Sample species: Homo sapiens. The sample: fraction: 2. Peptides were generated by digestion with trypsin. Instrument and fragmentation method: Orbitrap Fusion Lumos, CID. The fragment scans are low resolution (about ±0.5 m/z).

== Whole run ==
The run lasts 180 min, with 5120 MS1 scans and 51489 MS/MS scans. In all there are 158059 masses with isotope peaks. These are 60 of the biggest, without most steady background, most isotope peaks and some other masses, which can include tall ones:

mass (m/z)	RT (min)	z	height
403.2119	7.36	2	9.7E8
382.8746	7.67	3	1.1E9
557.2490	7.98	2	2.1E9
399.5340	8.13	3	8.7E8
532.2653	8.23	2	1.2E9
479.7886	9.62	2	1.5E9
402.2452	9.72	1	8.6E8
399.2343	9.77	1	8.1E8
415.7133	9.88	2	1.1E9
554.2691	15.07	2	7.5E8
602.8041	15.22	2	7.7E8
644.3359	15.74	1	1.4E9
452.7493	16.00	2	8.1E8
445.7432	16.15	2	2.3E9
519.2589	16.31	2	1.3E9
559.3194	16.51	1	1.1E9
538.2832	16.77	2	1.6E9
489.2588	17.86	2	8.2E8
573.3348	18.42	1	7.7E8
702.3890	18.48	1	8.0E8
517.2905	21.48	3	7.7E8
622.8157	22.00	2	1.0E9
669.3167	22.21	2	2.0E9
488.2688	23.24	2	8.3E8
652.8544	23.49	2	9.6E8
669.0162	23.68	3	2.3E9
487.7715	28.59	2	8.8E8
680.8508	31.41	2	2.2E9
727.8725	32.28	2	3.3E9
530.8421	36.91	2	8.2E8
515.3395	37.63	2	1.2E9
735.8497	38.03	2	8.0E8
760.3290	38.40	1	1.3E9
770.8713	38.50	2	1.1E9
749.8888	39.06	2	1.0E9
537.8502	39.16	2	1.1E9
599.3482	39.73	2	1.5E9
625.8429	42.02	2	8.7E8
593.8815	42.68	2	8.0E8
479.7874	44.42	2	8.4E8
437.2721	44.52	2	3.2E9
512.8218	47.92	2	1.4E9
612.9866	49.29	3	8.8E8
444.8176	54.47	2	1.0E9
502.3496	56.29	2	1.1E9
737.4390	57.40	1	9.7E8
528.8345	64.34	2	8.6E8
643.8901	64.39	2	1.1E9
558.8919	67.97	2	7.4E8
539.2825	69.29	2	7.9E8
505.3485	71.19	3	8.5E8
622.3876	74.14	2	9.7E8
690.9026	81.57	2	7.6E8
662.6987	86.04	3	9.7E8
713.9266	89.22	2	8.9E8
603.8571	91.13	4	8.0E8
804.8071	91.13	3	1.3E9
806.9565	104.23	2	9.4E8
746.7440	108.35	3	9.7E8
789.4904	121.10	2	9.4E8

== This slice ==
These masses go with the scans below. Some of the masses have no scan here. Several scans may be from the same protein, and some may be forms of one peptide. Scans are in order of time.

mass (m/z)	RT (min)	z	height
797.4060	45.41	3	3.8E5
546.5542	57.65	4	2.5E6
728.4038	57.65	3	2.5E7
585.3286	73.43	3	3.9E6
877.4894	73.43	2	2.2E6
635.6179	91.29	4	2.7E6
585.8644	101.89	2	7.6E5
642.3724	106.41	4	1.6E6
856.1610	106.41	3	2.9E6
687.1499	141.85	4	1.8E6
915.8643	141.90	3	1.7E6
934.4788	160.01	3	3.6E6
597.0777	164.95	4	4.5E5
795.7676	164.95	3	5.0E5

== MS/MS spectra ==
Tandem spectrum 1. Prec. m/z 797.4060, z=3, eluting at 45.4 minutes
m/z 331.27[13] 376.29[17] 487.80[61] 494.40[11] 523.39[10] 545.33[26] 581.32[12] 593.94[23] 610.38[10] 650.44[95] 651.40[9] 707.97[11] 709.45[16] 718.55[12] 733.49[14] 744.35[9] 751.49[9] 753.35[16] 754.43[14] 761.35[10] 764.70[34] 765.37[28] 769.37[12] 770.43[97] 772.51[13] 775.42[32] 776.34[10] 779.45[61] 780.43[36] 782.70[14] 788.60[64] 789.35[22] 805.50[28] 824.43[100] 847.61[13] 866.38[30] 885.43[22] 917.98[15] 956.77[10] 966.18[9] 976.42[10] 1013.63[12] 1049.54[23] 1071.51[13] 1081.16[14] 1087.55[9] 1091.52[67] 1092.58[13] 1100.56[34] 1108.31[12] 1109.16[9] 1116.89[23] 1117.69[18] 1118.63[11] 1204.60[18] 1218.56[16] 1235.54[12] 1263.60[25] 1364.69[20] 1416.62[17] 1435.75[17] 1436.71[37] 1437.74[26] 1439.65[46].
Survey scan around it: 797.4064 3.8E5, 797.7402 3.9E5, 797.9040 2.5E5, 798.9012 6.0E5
Assignment: [+229.1629]-TEEEEEDLPDAQTAAK[+229.1629]R
Conf.: 0.99
Alternatives: nothing close
From: Regulator of G-protein signaling 10 (RGS10, O43665)
Peak assignments:
  775.42 y5
  487.80 y7++
  545.33 y8++
  650.44 y10++
  707.97 y11++
  772.51 y12++
  966.18 y15++
  331.27 b1
  976.42 b6
  1091.52 b7
  1204.60 b8
  1416.62 b10
  744.35 b11++
  593.94 y9++ or b8-H2O++
  885.43 b14-H2O++ or y6-H2O
  776.34 y5 13C
  1092.58 b7 13C

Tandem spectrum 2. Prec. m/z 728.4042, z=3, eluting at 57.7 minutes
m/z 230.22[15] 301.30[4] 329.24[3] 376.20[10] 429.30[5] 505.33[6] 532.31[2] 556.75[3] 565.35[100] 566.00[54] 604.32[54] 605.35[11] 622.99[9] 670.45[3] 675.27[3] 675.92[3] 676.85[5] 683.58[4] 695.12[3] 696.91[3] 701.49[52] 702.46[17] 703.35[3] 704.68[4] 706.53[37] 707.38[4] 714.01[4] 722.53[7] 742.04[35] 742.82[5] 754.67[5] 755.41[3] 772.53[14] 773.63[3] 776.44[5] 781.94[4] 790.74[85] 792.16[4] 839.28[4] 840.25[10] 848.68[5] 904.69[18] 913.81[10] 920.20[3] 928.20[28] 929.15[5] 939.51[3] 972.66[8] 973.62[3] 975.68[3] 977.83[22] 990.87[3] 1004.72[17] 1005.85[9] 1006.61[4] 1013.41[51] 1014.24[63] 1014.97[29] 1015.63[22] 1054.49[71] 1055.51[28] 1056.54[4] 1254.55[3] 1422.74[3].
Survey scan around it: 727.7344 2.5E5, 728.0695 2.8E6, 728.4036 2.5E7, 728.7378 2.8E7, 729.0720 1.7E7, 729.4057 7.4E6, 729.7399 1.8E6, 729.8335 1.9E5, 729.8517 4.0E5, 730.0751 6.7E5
Assignment: [+229.1629]-VC[+57.0215]DATYDK[+229.1629]APVEK[+229.1629]
Conf.: 0.99
Alternatives: nothing close
From: Protein tyrosine phosphatase type IVA 2 (PTP4A2, Q12974)
Peak assignments:
  376.20 y1
  505.33 y2
  701.49 y4
  772.53 y5
  565.35 y6++
  622.99 y7++
  704.68 y8++
  928.20 y12++
  329.24 b1
  675.27 b4
  776.44 b5
  939.51 b6
  1054.49 b7
  706.53 b8++
  742.04 b9++
  840.25 b11++
  904.69 b12++
  301.30 a1
  604.32 b3 or y3
  790.74 y10++ or b10++
  702.46 y4 13C
  773.63 y5 13C
  1055.51 b7 13C

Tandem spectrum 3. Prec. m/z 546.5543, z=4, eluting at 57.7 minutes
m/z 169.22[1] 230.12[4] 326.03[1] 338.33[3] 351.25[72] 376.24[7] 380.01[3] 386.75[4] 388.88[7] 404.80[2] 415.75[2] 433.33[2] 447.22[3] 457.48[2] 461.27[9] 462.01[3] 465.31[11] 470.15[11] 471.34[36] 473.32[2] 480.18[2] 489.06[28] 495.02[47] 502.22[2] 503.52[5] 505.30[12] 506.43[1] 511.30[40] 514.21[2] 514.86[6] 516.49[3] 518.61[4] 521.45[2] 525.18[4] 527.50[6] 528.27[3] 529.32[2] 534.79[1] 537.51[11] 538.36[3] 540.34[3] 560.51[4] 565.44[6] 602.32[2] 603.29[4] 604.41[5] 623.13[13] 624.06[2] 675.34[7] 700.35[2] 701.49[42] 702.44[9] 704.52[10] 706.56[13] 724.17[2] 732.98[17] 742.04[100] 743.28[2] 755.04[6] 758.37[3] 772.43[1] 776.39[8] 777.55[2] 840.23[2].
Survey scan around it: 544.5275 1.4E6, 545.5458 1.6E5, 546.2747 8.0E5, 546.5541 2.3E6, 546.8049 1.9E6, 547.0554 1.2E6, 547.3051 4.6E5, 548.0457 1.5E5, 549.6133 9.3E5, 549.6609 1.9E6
Same neutral mass as scan 2, at another charge and at about the same time. The peaks in common include scan 2's b8++, b9++, y1, y2, y4, y6++, y7++ and y8++.
Assignment: [+229.1629]-VC[+57.0215]DATYDK[+229.1629]APVEK[+229.1629]
Conf.: 0.99
Alternatives: nothing close
From: Protein tyrosine phosphatase type IVA 2 (PTP4A2, Q12974)
Peak assignments:
  376.24 y1
  505.30 y2
  701.49 y4
  351.25 y4++
  386.75 y5++
  565.44 y6++
  623.13 y7++
  704.52 y8++
  755.04 y9++
  675.34 b4
  776.39 b5
  706.56 b8++
  742.04 b9++
  471.34 b2-H2O
  758.37 b5-H2O
  732.98 b9-H2O++
  461.27 a2 or b6-H2O++
  470.15 b6++ or y8+++
  506.43 y2 13C
  702.44 y4 13C
  777.55 b5 13C

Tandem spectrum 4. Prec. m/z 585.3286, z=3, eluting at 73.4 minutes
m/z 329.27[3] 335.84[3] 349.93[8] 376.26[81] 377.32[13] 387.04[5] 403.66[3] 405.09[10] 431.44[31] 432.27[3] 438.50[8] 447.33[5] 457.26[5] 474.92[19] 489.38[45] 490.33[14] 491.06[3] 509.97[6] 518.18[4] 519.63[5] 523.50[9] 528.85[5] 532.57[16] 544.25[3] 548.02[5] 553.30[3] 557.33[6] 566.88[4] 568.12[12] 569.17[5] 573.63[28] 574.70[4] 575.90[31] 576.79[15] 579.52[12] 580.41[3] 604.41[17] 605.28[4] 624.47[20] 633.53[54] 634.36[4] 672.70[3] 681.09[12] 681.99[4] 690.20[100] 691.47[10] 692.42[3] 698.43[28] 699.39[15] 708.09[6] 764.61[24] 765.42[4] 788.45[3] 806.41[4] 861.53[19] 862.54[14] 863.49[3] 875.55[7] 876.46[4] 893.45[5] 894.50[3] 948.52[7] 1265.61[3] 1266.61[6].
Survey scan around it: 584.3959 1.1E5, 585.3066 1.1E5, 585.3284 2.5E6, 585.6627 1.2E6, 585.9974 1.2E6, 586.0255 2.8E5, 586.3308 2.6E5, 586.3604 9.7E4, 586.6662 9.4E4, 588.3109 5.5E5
Assignment: [+229.1629]-VQQIYSDSDLK[+229.1629]
Conf.: 0.99
Alternatives: nothing close
From: E3 ubiquitin-protein ligase MIB1 (MIB1, Q86YT6)
Peak assignments:
  376.26 y1
  489.38 y2
  604.41 y3
  691.47 y4
  806.41 y5
  403.66 y5++
  893.45 y6
  447.33 y6++
  528.85 y7++
  329.27 b1
  457.26 b2
  698.43 b4
  861.53 b5
  431.44 b5++
  948.52 b6
  474.92 b6++
  532.57 b7++
  575.90 b8++
  1265.61 b9
  633.53 b9++
  690.20 b10++
  788.45 y5-H2O
  438.50 y6-H2O++
  523.50 b7-H2O++
  566.88 b8-H2O++
  624.47 b9-H2O++
  681.09 b10-H2O++
  557.33 a3
  579.52 prec-H2O+++
  377.32 y1 13C
  490.33 y2 13C
  605.28 y3 13C
  692.42 y4 13C
  699.39 b4 13C
  894.50 y6 13C

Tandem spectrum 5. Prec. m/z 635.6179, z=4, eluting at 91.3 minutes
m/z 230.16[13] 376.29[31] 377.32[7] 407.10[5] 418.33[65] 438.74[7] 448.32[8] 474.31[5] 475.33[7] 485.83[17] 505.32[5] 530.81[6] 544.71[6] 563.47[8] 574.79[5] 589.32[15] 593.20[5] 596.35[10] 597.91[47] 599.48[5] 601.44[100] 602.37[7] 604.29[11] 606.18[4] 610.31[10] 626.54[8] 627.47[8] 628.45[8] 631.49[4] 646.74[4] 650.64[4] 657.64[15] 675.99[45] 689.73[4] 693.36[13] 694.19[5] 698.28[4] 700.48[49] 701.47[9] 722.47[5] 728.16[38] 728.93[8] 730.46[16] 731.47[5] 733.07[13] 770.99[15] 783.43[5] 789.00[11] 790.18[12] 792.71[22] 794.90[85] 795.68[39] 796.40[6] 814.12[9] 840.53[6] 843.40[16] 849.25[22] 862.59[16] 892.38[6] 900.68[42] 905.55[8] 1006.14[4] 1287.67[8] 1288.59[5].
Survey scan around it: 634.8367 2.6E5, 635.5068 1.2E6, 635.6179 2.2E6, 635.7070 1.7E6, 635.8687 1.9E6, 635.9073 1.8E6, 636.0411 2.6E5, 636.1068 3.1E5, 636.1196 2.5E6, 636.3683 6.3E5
Assignment: [+229.1629]-LMQQLLESDK[+229.1629]YAERK[+229.1629]
Conf.: 0.99
Alternatives: nothing close
From: Stalled ribosome sensor GCN1 (GCN1, Q92616)
Peak assignments:
  376.29 y1
  448.32 y5++
  728.16 y8++
  485.83 y8+++
  792.71 y9++
  849.25 y10++
  905.55 y11++
  604.29 y11+++
  733.07 y14+++
  474.31 b2
  730.46 b4
  843.40 b5
  1287.67 b9
  814.12 b10-H2O++
  377.32 y1 13C
  731.47 b4 13C
  1288.59 b9 13C

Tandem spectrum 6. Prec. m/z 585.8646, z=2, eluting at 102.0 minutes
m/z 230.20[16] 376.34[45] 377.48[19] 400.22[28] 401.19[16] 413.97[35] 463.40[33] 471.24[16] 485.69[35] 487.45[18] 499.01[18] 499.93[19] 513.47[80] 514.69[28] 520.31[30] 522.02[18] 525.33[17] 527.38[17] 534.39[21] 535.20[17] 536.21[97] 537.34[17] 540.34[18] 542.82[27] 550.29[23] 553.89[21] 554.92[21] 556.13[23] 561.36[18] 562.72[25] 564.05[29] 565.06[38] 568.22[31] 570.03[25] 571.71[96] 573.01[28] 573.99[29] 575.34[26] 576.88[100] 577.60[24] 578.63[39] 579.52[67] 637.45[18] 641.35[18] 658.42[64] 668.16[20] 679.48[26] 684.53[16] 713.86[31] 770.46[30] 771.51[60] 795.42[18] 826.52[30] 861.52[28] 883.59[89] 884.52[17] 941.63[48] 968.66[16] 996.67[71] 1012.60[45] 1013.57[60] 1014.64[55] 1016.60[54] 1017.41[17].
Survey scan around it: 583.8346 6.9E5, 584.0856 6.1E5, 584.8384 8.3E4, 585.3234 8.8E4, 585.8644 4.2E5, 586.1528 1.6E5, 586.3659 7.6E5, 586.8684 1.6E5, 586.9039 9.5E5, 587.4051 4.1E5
Assignment: [+229.1629]-GILPC[+57.0215]LLR
Conf.: 0.99
Alternatives: nothing close
From: Growth factor receptor-bound protein 7 (GRB7, Q14451)
Peak assignments:
  561.36 y4
  658.42 y5
  771.51 y6
  400.22 b2
  513.47 b3
  770.46 b5
  883.59 b6
  996.67 b7
  641.35 y5-NH3
  968.66 a7
  576.88 prec-H2O++

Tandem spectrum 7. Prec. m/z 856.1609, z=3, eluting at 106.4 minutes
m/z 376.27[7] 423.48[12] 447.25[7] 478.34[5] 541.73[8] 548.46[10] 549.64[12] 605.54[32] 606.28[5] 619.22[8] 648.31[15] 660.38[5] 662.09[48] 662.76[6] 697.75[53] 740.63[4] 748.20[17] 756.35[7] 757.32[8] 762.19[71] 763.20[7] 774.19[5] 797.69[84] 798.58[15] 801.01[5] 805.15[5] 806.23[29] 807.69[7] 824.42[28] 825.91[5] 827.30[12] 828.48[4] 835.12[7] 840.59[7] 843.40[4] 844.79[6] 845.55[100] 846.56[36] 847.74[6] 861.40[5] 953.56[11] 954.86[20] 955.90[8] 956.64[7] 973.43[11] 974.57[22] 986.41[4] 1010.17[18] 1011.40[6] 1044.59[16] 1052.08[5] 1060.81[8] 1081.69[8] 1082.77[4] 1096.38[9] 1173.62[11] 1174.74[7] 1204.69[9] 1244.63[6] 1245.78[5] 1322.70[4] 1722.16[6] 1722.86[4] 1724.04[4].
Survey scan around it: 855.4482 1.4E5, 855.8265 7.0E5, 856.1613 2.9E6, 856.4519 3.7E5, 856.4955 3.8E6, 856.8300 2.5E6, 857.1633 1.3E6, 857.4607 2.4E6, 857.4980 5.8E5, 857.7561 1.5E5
Assignment: [+229.1629]-RALQAAIQQLAEAQPEATAK[+229.1629]
Conf.: 0.99
Alternatives: nothing close
From: Stalled ribosome sensor GCN1 (GCN1, Q92616)
Peak assignments:
  376.27 y1
  447.25 y2
  548.46 y3
  619.22 y4
  748.20 y5
  845.55 y6
  423.48 y6++
  973.43 y7
  1044.59 y8
  1173.62 y9
  1244.63 y10
  807.69 y13++
  840.59 b6
  953.56 b7
  1081.69 b8
  541.73 b8++
  605.54 b9++
  1322.70 b10
  662.09 b10++
  697.75 b11++
  762.19 b12++
  797.69 b13++
  1722.16 b14
  861.40 b14++
  974.57 b16++
  1010.17 b17++
  1060.81 b18++
  1096.38 b19++
  956.64 y7-NH3
  846.56 y6 13C
  1082.77 b8 13C
  1174.74 y9 13C
  1245.78 y10 13C

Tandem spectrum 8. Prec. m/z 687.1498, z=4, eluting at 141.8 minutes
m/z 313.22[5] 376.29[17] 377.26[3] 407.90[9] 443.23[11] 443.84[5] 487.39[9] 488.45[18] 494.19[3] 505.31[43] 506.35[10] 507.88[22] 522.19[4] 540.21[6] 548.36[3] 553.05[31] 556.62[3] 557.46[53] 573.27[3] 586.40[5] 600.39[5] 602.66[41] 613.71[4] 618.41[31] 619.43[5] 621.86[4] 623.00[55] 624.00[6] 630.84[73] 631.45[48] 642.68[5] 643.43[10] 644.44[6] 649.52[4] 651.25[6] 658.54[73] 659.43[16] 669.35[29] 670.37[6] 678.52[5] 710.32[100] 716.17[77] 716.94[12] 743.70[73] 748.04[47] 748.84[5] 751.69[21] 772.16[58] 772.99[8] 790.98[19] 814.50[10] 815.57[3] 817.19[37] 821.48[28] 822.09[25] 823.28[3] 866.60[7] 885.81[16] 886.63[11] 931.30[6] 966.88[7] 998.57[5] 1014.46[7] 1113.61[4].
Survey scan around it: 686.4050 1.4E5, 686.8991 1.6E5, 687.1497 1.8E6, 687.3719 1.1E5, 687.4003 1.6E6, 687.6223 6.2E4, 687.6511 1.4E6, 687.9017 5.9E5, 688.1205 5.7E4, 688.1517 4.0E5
Assignment: [+229.1629]-SGAAQGLAEVMAGLGVEK[+229.1629]LEK[+229.1629]
Conf.: 0.99
Alternatives: nothing close
From: Stalled ribosome sensor GCN1 (GCN1, Q92616)
Peak assignments:
  376.29 y1
  505.31 y2
  618.41 y3
  553.05 y5++
  602.66 y6++
  630.84 y7++
  716.17 y9++
  751.69 y10++
  817.19 y11++
  866.60 y12++
  931.30 y13++
  814.50 b7
  407.90 b7++
  443.23 b8++
  1014.46 b9
  507.88 b9++
  1113.61 b10
  557.46 b10++
  623.00 b11++
  658.54 b12++
  743.70 b14++
  772.16 b15++
  821.48 b16++
  487.39 y2-H2O
  600.39 y3-H2O
  885.81 b17++ or b8
  377.26 y1 13C
  506.35 y2 13C
  619.43 y3 13C
  815.57 b7 13C

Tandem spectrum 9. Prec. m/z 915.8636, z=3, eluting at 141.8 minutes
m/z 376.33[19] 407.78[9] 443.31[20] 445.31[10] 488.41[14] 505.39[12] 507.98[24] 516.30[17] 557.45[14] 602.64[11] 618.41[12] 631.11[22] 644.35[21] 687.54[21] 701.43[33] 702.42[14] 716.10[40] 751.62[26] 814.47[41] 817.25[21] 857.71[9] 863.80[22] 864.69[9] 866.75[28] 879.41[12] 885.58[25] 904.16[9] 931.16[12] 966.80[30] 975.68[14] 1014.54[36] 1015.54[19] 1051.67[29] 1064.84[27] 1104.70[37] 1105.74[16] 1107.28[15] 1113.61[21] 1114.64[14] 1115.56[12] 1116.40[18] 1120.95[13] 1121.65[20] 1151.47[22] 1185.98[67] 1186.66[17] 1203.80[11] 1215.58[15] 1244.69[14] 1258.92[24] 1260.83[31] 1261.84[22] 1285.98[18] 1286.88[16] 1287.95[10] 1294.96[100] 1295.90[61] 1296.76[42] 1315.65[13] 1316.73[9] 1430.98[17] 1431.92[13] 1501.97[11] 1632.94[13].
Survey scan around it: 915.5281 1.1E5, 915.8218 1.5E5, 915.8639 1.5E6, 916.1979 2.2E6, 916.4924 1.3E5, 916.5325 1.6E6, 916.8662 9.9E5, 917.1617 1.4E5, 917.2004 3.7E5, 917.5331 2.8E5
The same neutral mass as scan 8, in a different charge state and at about the same time. Shared peaks include scan 8's y3, y6++, y7++, y9++, y10++, y11++, y12++ and y13++.
Assignment: [+229.1629]-SGAAQGLAEVMAGLGVEK[+229.1629]LEK[+229.1629]
Conf.: 0.99
Alternatives: nothing close
From: Stalled ribosome sensor GCN1 (GCN1, Q92616)
Peak assignments:
  376.33 y1
  505.39 y2
  618.41 y3
  975.68 y4
  1104.70 y5
  1203.80 y6
  602.64 y6++
  1260.83 y7
  631.11 y7++
  1430.98 y9
  716.10 y9++
  1501.97 y10
  751.62 y10++
  1632.94 y11
  817.25 y11++
  866.75 y12++
  931.16 y13++
  966.80 y14++
  1051.67 y16++
  1151.47 y18++
  1186.66 y19++
  1215.58 y20++
  445.31 b3
  516.30 b4
  644.35 b5
  814.47 b7
  885.58 b8
  1014.54 b9
  1113.61 b10
  557.45 b10++
  1244.69 b11
  1315.65 b12
  1064.84 b18++
  1185.98 b20++
  857.71 y12-H2O++
  701.43 b6 or y16+++
  1015.54 b9 13C
  1105.74 y5 13C
  1114.64 b10 13C
  1261.84 y7 13C
  1316.73 b12 13C
  1431.92 y9 13C

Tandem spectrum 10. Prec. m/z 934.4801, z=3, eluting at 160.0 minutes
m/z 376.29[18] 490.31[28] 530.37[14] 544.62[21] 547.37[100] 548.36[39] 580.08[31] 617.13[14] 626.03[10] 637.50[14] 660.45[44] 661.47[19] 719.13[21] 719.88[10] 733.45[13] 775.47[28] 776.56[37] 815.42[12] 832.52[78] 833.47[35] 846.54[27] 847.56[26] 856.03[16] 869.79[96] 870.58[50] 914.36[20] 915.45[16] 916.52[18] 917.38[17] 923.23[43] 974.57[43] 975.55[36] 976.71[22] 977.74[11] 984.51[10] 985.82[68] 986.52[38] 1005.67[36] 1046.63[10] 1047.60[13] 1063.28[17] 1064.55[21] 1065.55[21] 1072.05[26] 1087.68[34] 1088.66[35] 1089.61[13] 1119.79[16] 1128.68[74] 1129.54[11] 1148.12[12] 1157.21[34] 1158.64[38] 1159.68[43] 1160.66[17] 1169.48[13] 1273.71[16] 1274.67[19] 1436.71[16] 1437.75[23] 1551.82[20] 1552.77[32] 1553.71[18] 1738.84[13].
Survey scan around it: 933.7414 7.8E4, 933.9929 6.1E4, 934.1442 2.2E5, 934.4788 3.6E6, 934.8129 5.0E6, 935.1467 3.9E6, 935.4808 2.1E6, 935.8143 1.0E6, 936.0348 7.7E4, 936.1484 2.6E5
Assignment: [+229.1629]-IDQFLQLADYDWMTGDLGNK[+229.1629]
Conf.: 0.99
Alternatives: nothing close
From: Exocyst complex component 6B (EXOC6B, Q9Y2D4)
Peak assignments:
  376.29 y1
  490.31 y2
  547.37 y3
  660.45 y4
  775.47 y5
  832.52 y6
  1064.55 y8
  626.03 y9++
  914.36 y14++
  733.45 b4
  846.54 b5
  974.57 b6
  1087.68 b7
  1158.64 b8
  1273.71 b9
  637.50 b9++
  1436.71 b10
  719.13 b10++
  1551.82 b11
  776.56 b11++
  869.79 b12++
  985.82 b14++
  530.37 y3-NH3
  815.42 y6-NH3
  916.52 y7-NH3
  1046.63 y8-H2O
  1047.60 y8-NH3
  548.36 y3 13C
  661.47 y4 13C
  833.47 y6 13C

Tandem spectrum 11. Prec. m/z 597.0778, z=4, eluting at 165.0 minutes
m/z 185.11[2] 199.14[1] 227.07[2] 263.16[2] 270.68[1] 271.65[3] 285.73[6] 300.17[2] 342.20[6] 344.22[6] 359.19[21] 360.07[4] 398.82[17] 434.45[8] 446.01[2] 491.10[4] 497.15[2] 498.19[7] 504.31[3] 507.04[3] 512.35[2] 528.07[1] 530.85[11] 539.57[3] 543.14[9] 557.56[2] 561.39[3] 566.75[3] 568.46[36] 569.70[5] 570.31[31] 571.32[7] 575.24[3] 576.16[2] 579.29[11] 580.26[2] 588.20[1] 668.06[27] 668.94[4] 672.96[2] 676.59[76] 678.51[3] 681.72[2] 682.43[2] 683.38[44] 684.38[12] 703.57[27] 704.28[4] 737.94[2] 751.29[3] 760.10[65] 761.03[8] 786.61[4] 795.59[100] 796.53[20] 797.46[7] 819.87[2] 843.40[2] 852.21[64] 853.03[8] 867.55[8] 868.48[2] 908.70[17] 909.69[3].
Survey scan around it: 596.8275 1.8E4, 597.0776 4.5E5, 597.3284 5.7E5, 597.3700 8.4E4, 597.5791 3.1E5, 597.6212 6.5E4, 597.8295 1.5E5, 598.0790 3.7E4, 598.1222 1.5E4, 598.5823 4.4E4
Assignment: [+229.1629]-NPEILAIAPVLLDALTDPSR plus a calcium ion in place of two protons (+37.947 Da), site not determined
Conf.: 0.90
Alternatives: nothing close
From: Stalled ribosome sensor GCN1 (GCN1, Q92616)
Peak assignments:
  359.19 y3
  668.06 y12++
  703.57 y13++
  760.10 y14++
  795.59 y15++
  852.21 y16++
  908.70 y17++
  344.22 b1
  570.31 b3
  683.38 b4
  398.82 b5++
  867.55 b6
  434.45 b6++
  360.07 y3 13C
  571.32 b3 13C
  684.38 b4 13C
  868.48 b6 13C

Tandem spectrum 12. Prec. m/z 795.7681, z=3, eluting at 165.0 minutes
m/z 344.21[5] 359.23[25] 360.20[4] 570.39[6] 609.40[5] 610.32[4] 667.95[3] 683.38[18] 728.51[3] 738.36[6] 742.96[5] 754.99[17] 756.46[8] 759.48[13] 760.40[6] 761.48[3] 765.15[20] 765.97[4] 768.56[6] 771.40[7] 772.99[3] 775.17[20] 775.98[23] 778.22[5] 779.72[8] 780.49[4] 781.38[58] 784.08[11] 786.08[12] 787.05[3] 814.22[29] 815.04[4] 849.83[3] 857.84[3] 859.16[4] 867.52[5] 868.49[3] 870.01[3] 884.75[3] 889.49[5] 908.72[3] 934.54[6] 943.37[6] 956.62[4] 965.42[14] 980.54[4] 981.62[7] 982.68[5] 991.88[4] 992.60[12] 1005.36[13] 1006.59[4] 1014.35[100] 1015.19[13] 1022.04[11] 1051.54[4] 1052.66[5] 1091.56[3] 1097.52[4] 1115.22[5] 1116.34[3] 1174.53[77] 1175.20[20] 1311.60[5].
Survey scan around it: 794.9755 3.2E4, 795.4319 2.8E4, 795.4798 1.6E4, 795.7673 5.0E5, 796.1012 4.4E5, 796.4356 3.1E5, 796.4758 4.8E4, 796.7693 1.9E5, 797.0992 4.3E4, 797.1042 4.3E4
Assignment: [+229.1629]-NPEILAIAPVLLDALTDPSR, carrying a calcium ion in place of two protons (+37.947 Da) at an undetermined site
Conf.: 0.40
Alternatives: nothing close
From: Stalled ribosome sensor GCN1 (GCN1, Q92616), if the peptide is right
Peak assignments:
  359.23 y3
  759.48 y7
  667.95 y12++
  908.72 y17++
  1022.04 y19++
  344.21 b1
  570.39 b3
  683.38 b4
  867.52 b6
  980.54 b7
  1051.54 b8
  814.22 b13++
  956.62 b16++
  1014.35 b17++
  1005.36 b17-H2O++
  360.20 y3 13C
  760.40 y7 13C
  868.49 b6 13C

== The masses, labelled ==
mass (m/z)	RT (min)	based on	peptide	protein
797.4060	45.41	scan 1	[+229.1629]-TEEEEEDLPDAQTAAK[+229.1629]R	RGS10
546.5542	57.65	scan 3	[+229.1629]-VC[+57.0215]DATYDK[+229.1629]APVEK[+229.1629]	PTP4A2
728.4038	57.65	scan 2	[+229.1629]-VC[+57.0215]DATYDK[+229.1629]APVEK[+229.1629]	PTP4A2
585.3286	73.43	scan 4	[+229.1629]-VQQIYSDSDLK[+229.1629]	MIB1
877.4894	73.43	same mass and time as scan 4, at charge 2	[+229.1629]-VQQIYSDSDLK[+229.1629]	MIB1
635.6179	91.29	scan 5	[+229.1629]-LMQQLLESDK[+229.1629]YAERK[+229.1629]	GCN1
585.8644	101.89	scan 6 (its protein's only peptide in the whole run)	[+229.1629]-GILPC[+57.0215]LLR	GRB7 (rests on one peptide)
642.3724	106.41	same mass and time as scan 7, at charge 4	[+229.1629]-RALQAAIQQLAEAQPEATAK[+229.1629]	GCN1
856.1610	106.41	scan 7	[+229.1629]-RALQAAIQQLAEAQPEATAK[+229.1629]	GCN1
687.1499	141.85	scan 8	[+229.1629]-SGAAQGLAEVMAGLGVEK[+229.1629]LEK[+229.1629]	GCN1
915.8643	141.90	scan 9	[+229.1629]-SGAAQGLAEVMAGLGVEK[+229.1629]LEK[+229.1629]	GCN1
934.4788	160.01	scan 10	[+229.1629]-IDQFLQLADYDWMTGDLGNK[+229.1629]	EXOC6B
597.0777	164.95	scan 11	[+229.1629]-NPEILAIAPVLLDALTDPSR and a calcium ion in place of two protons (+37.947 Da), position not fixed by the fragments	GCN1
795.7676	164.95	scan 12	[+229.1629]-NPEILAIAPVLLDALTDPSR with a calcium ion in place of two protons (+37.947 Da); the site is not settled (only a guess)	GCN1, if the peptide is right

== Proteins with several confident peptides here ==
- Scans 5, 7, 8, 9 and 11: 4 peptides of Stalled ribosome sensor GCN1 (GCN1, Q92616). These scans cover residues 68-87, 1381-1395, 1571-1590 and 1714-1734 of its 2671 residues. Scan 12 may belong here too.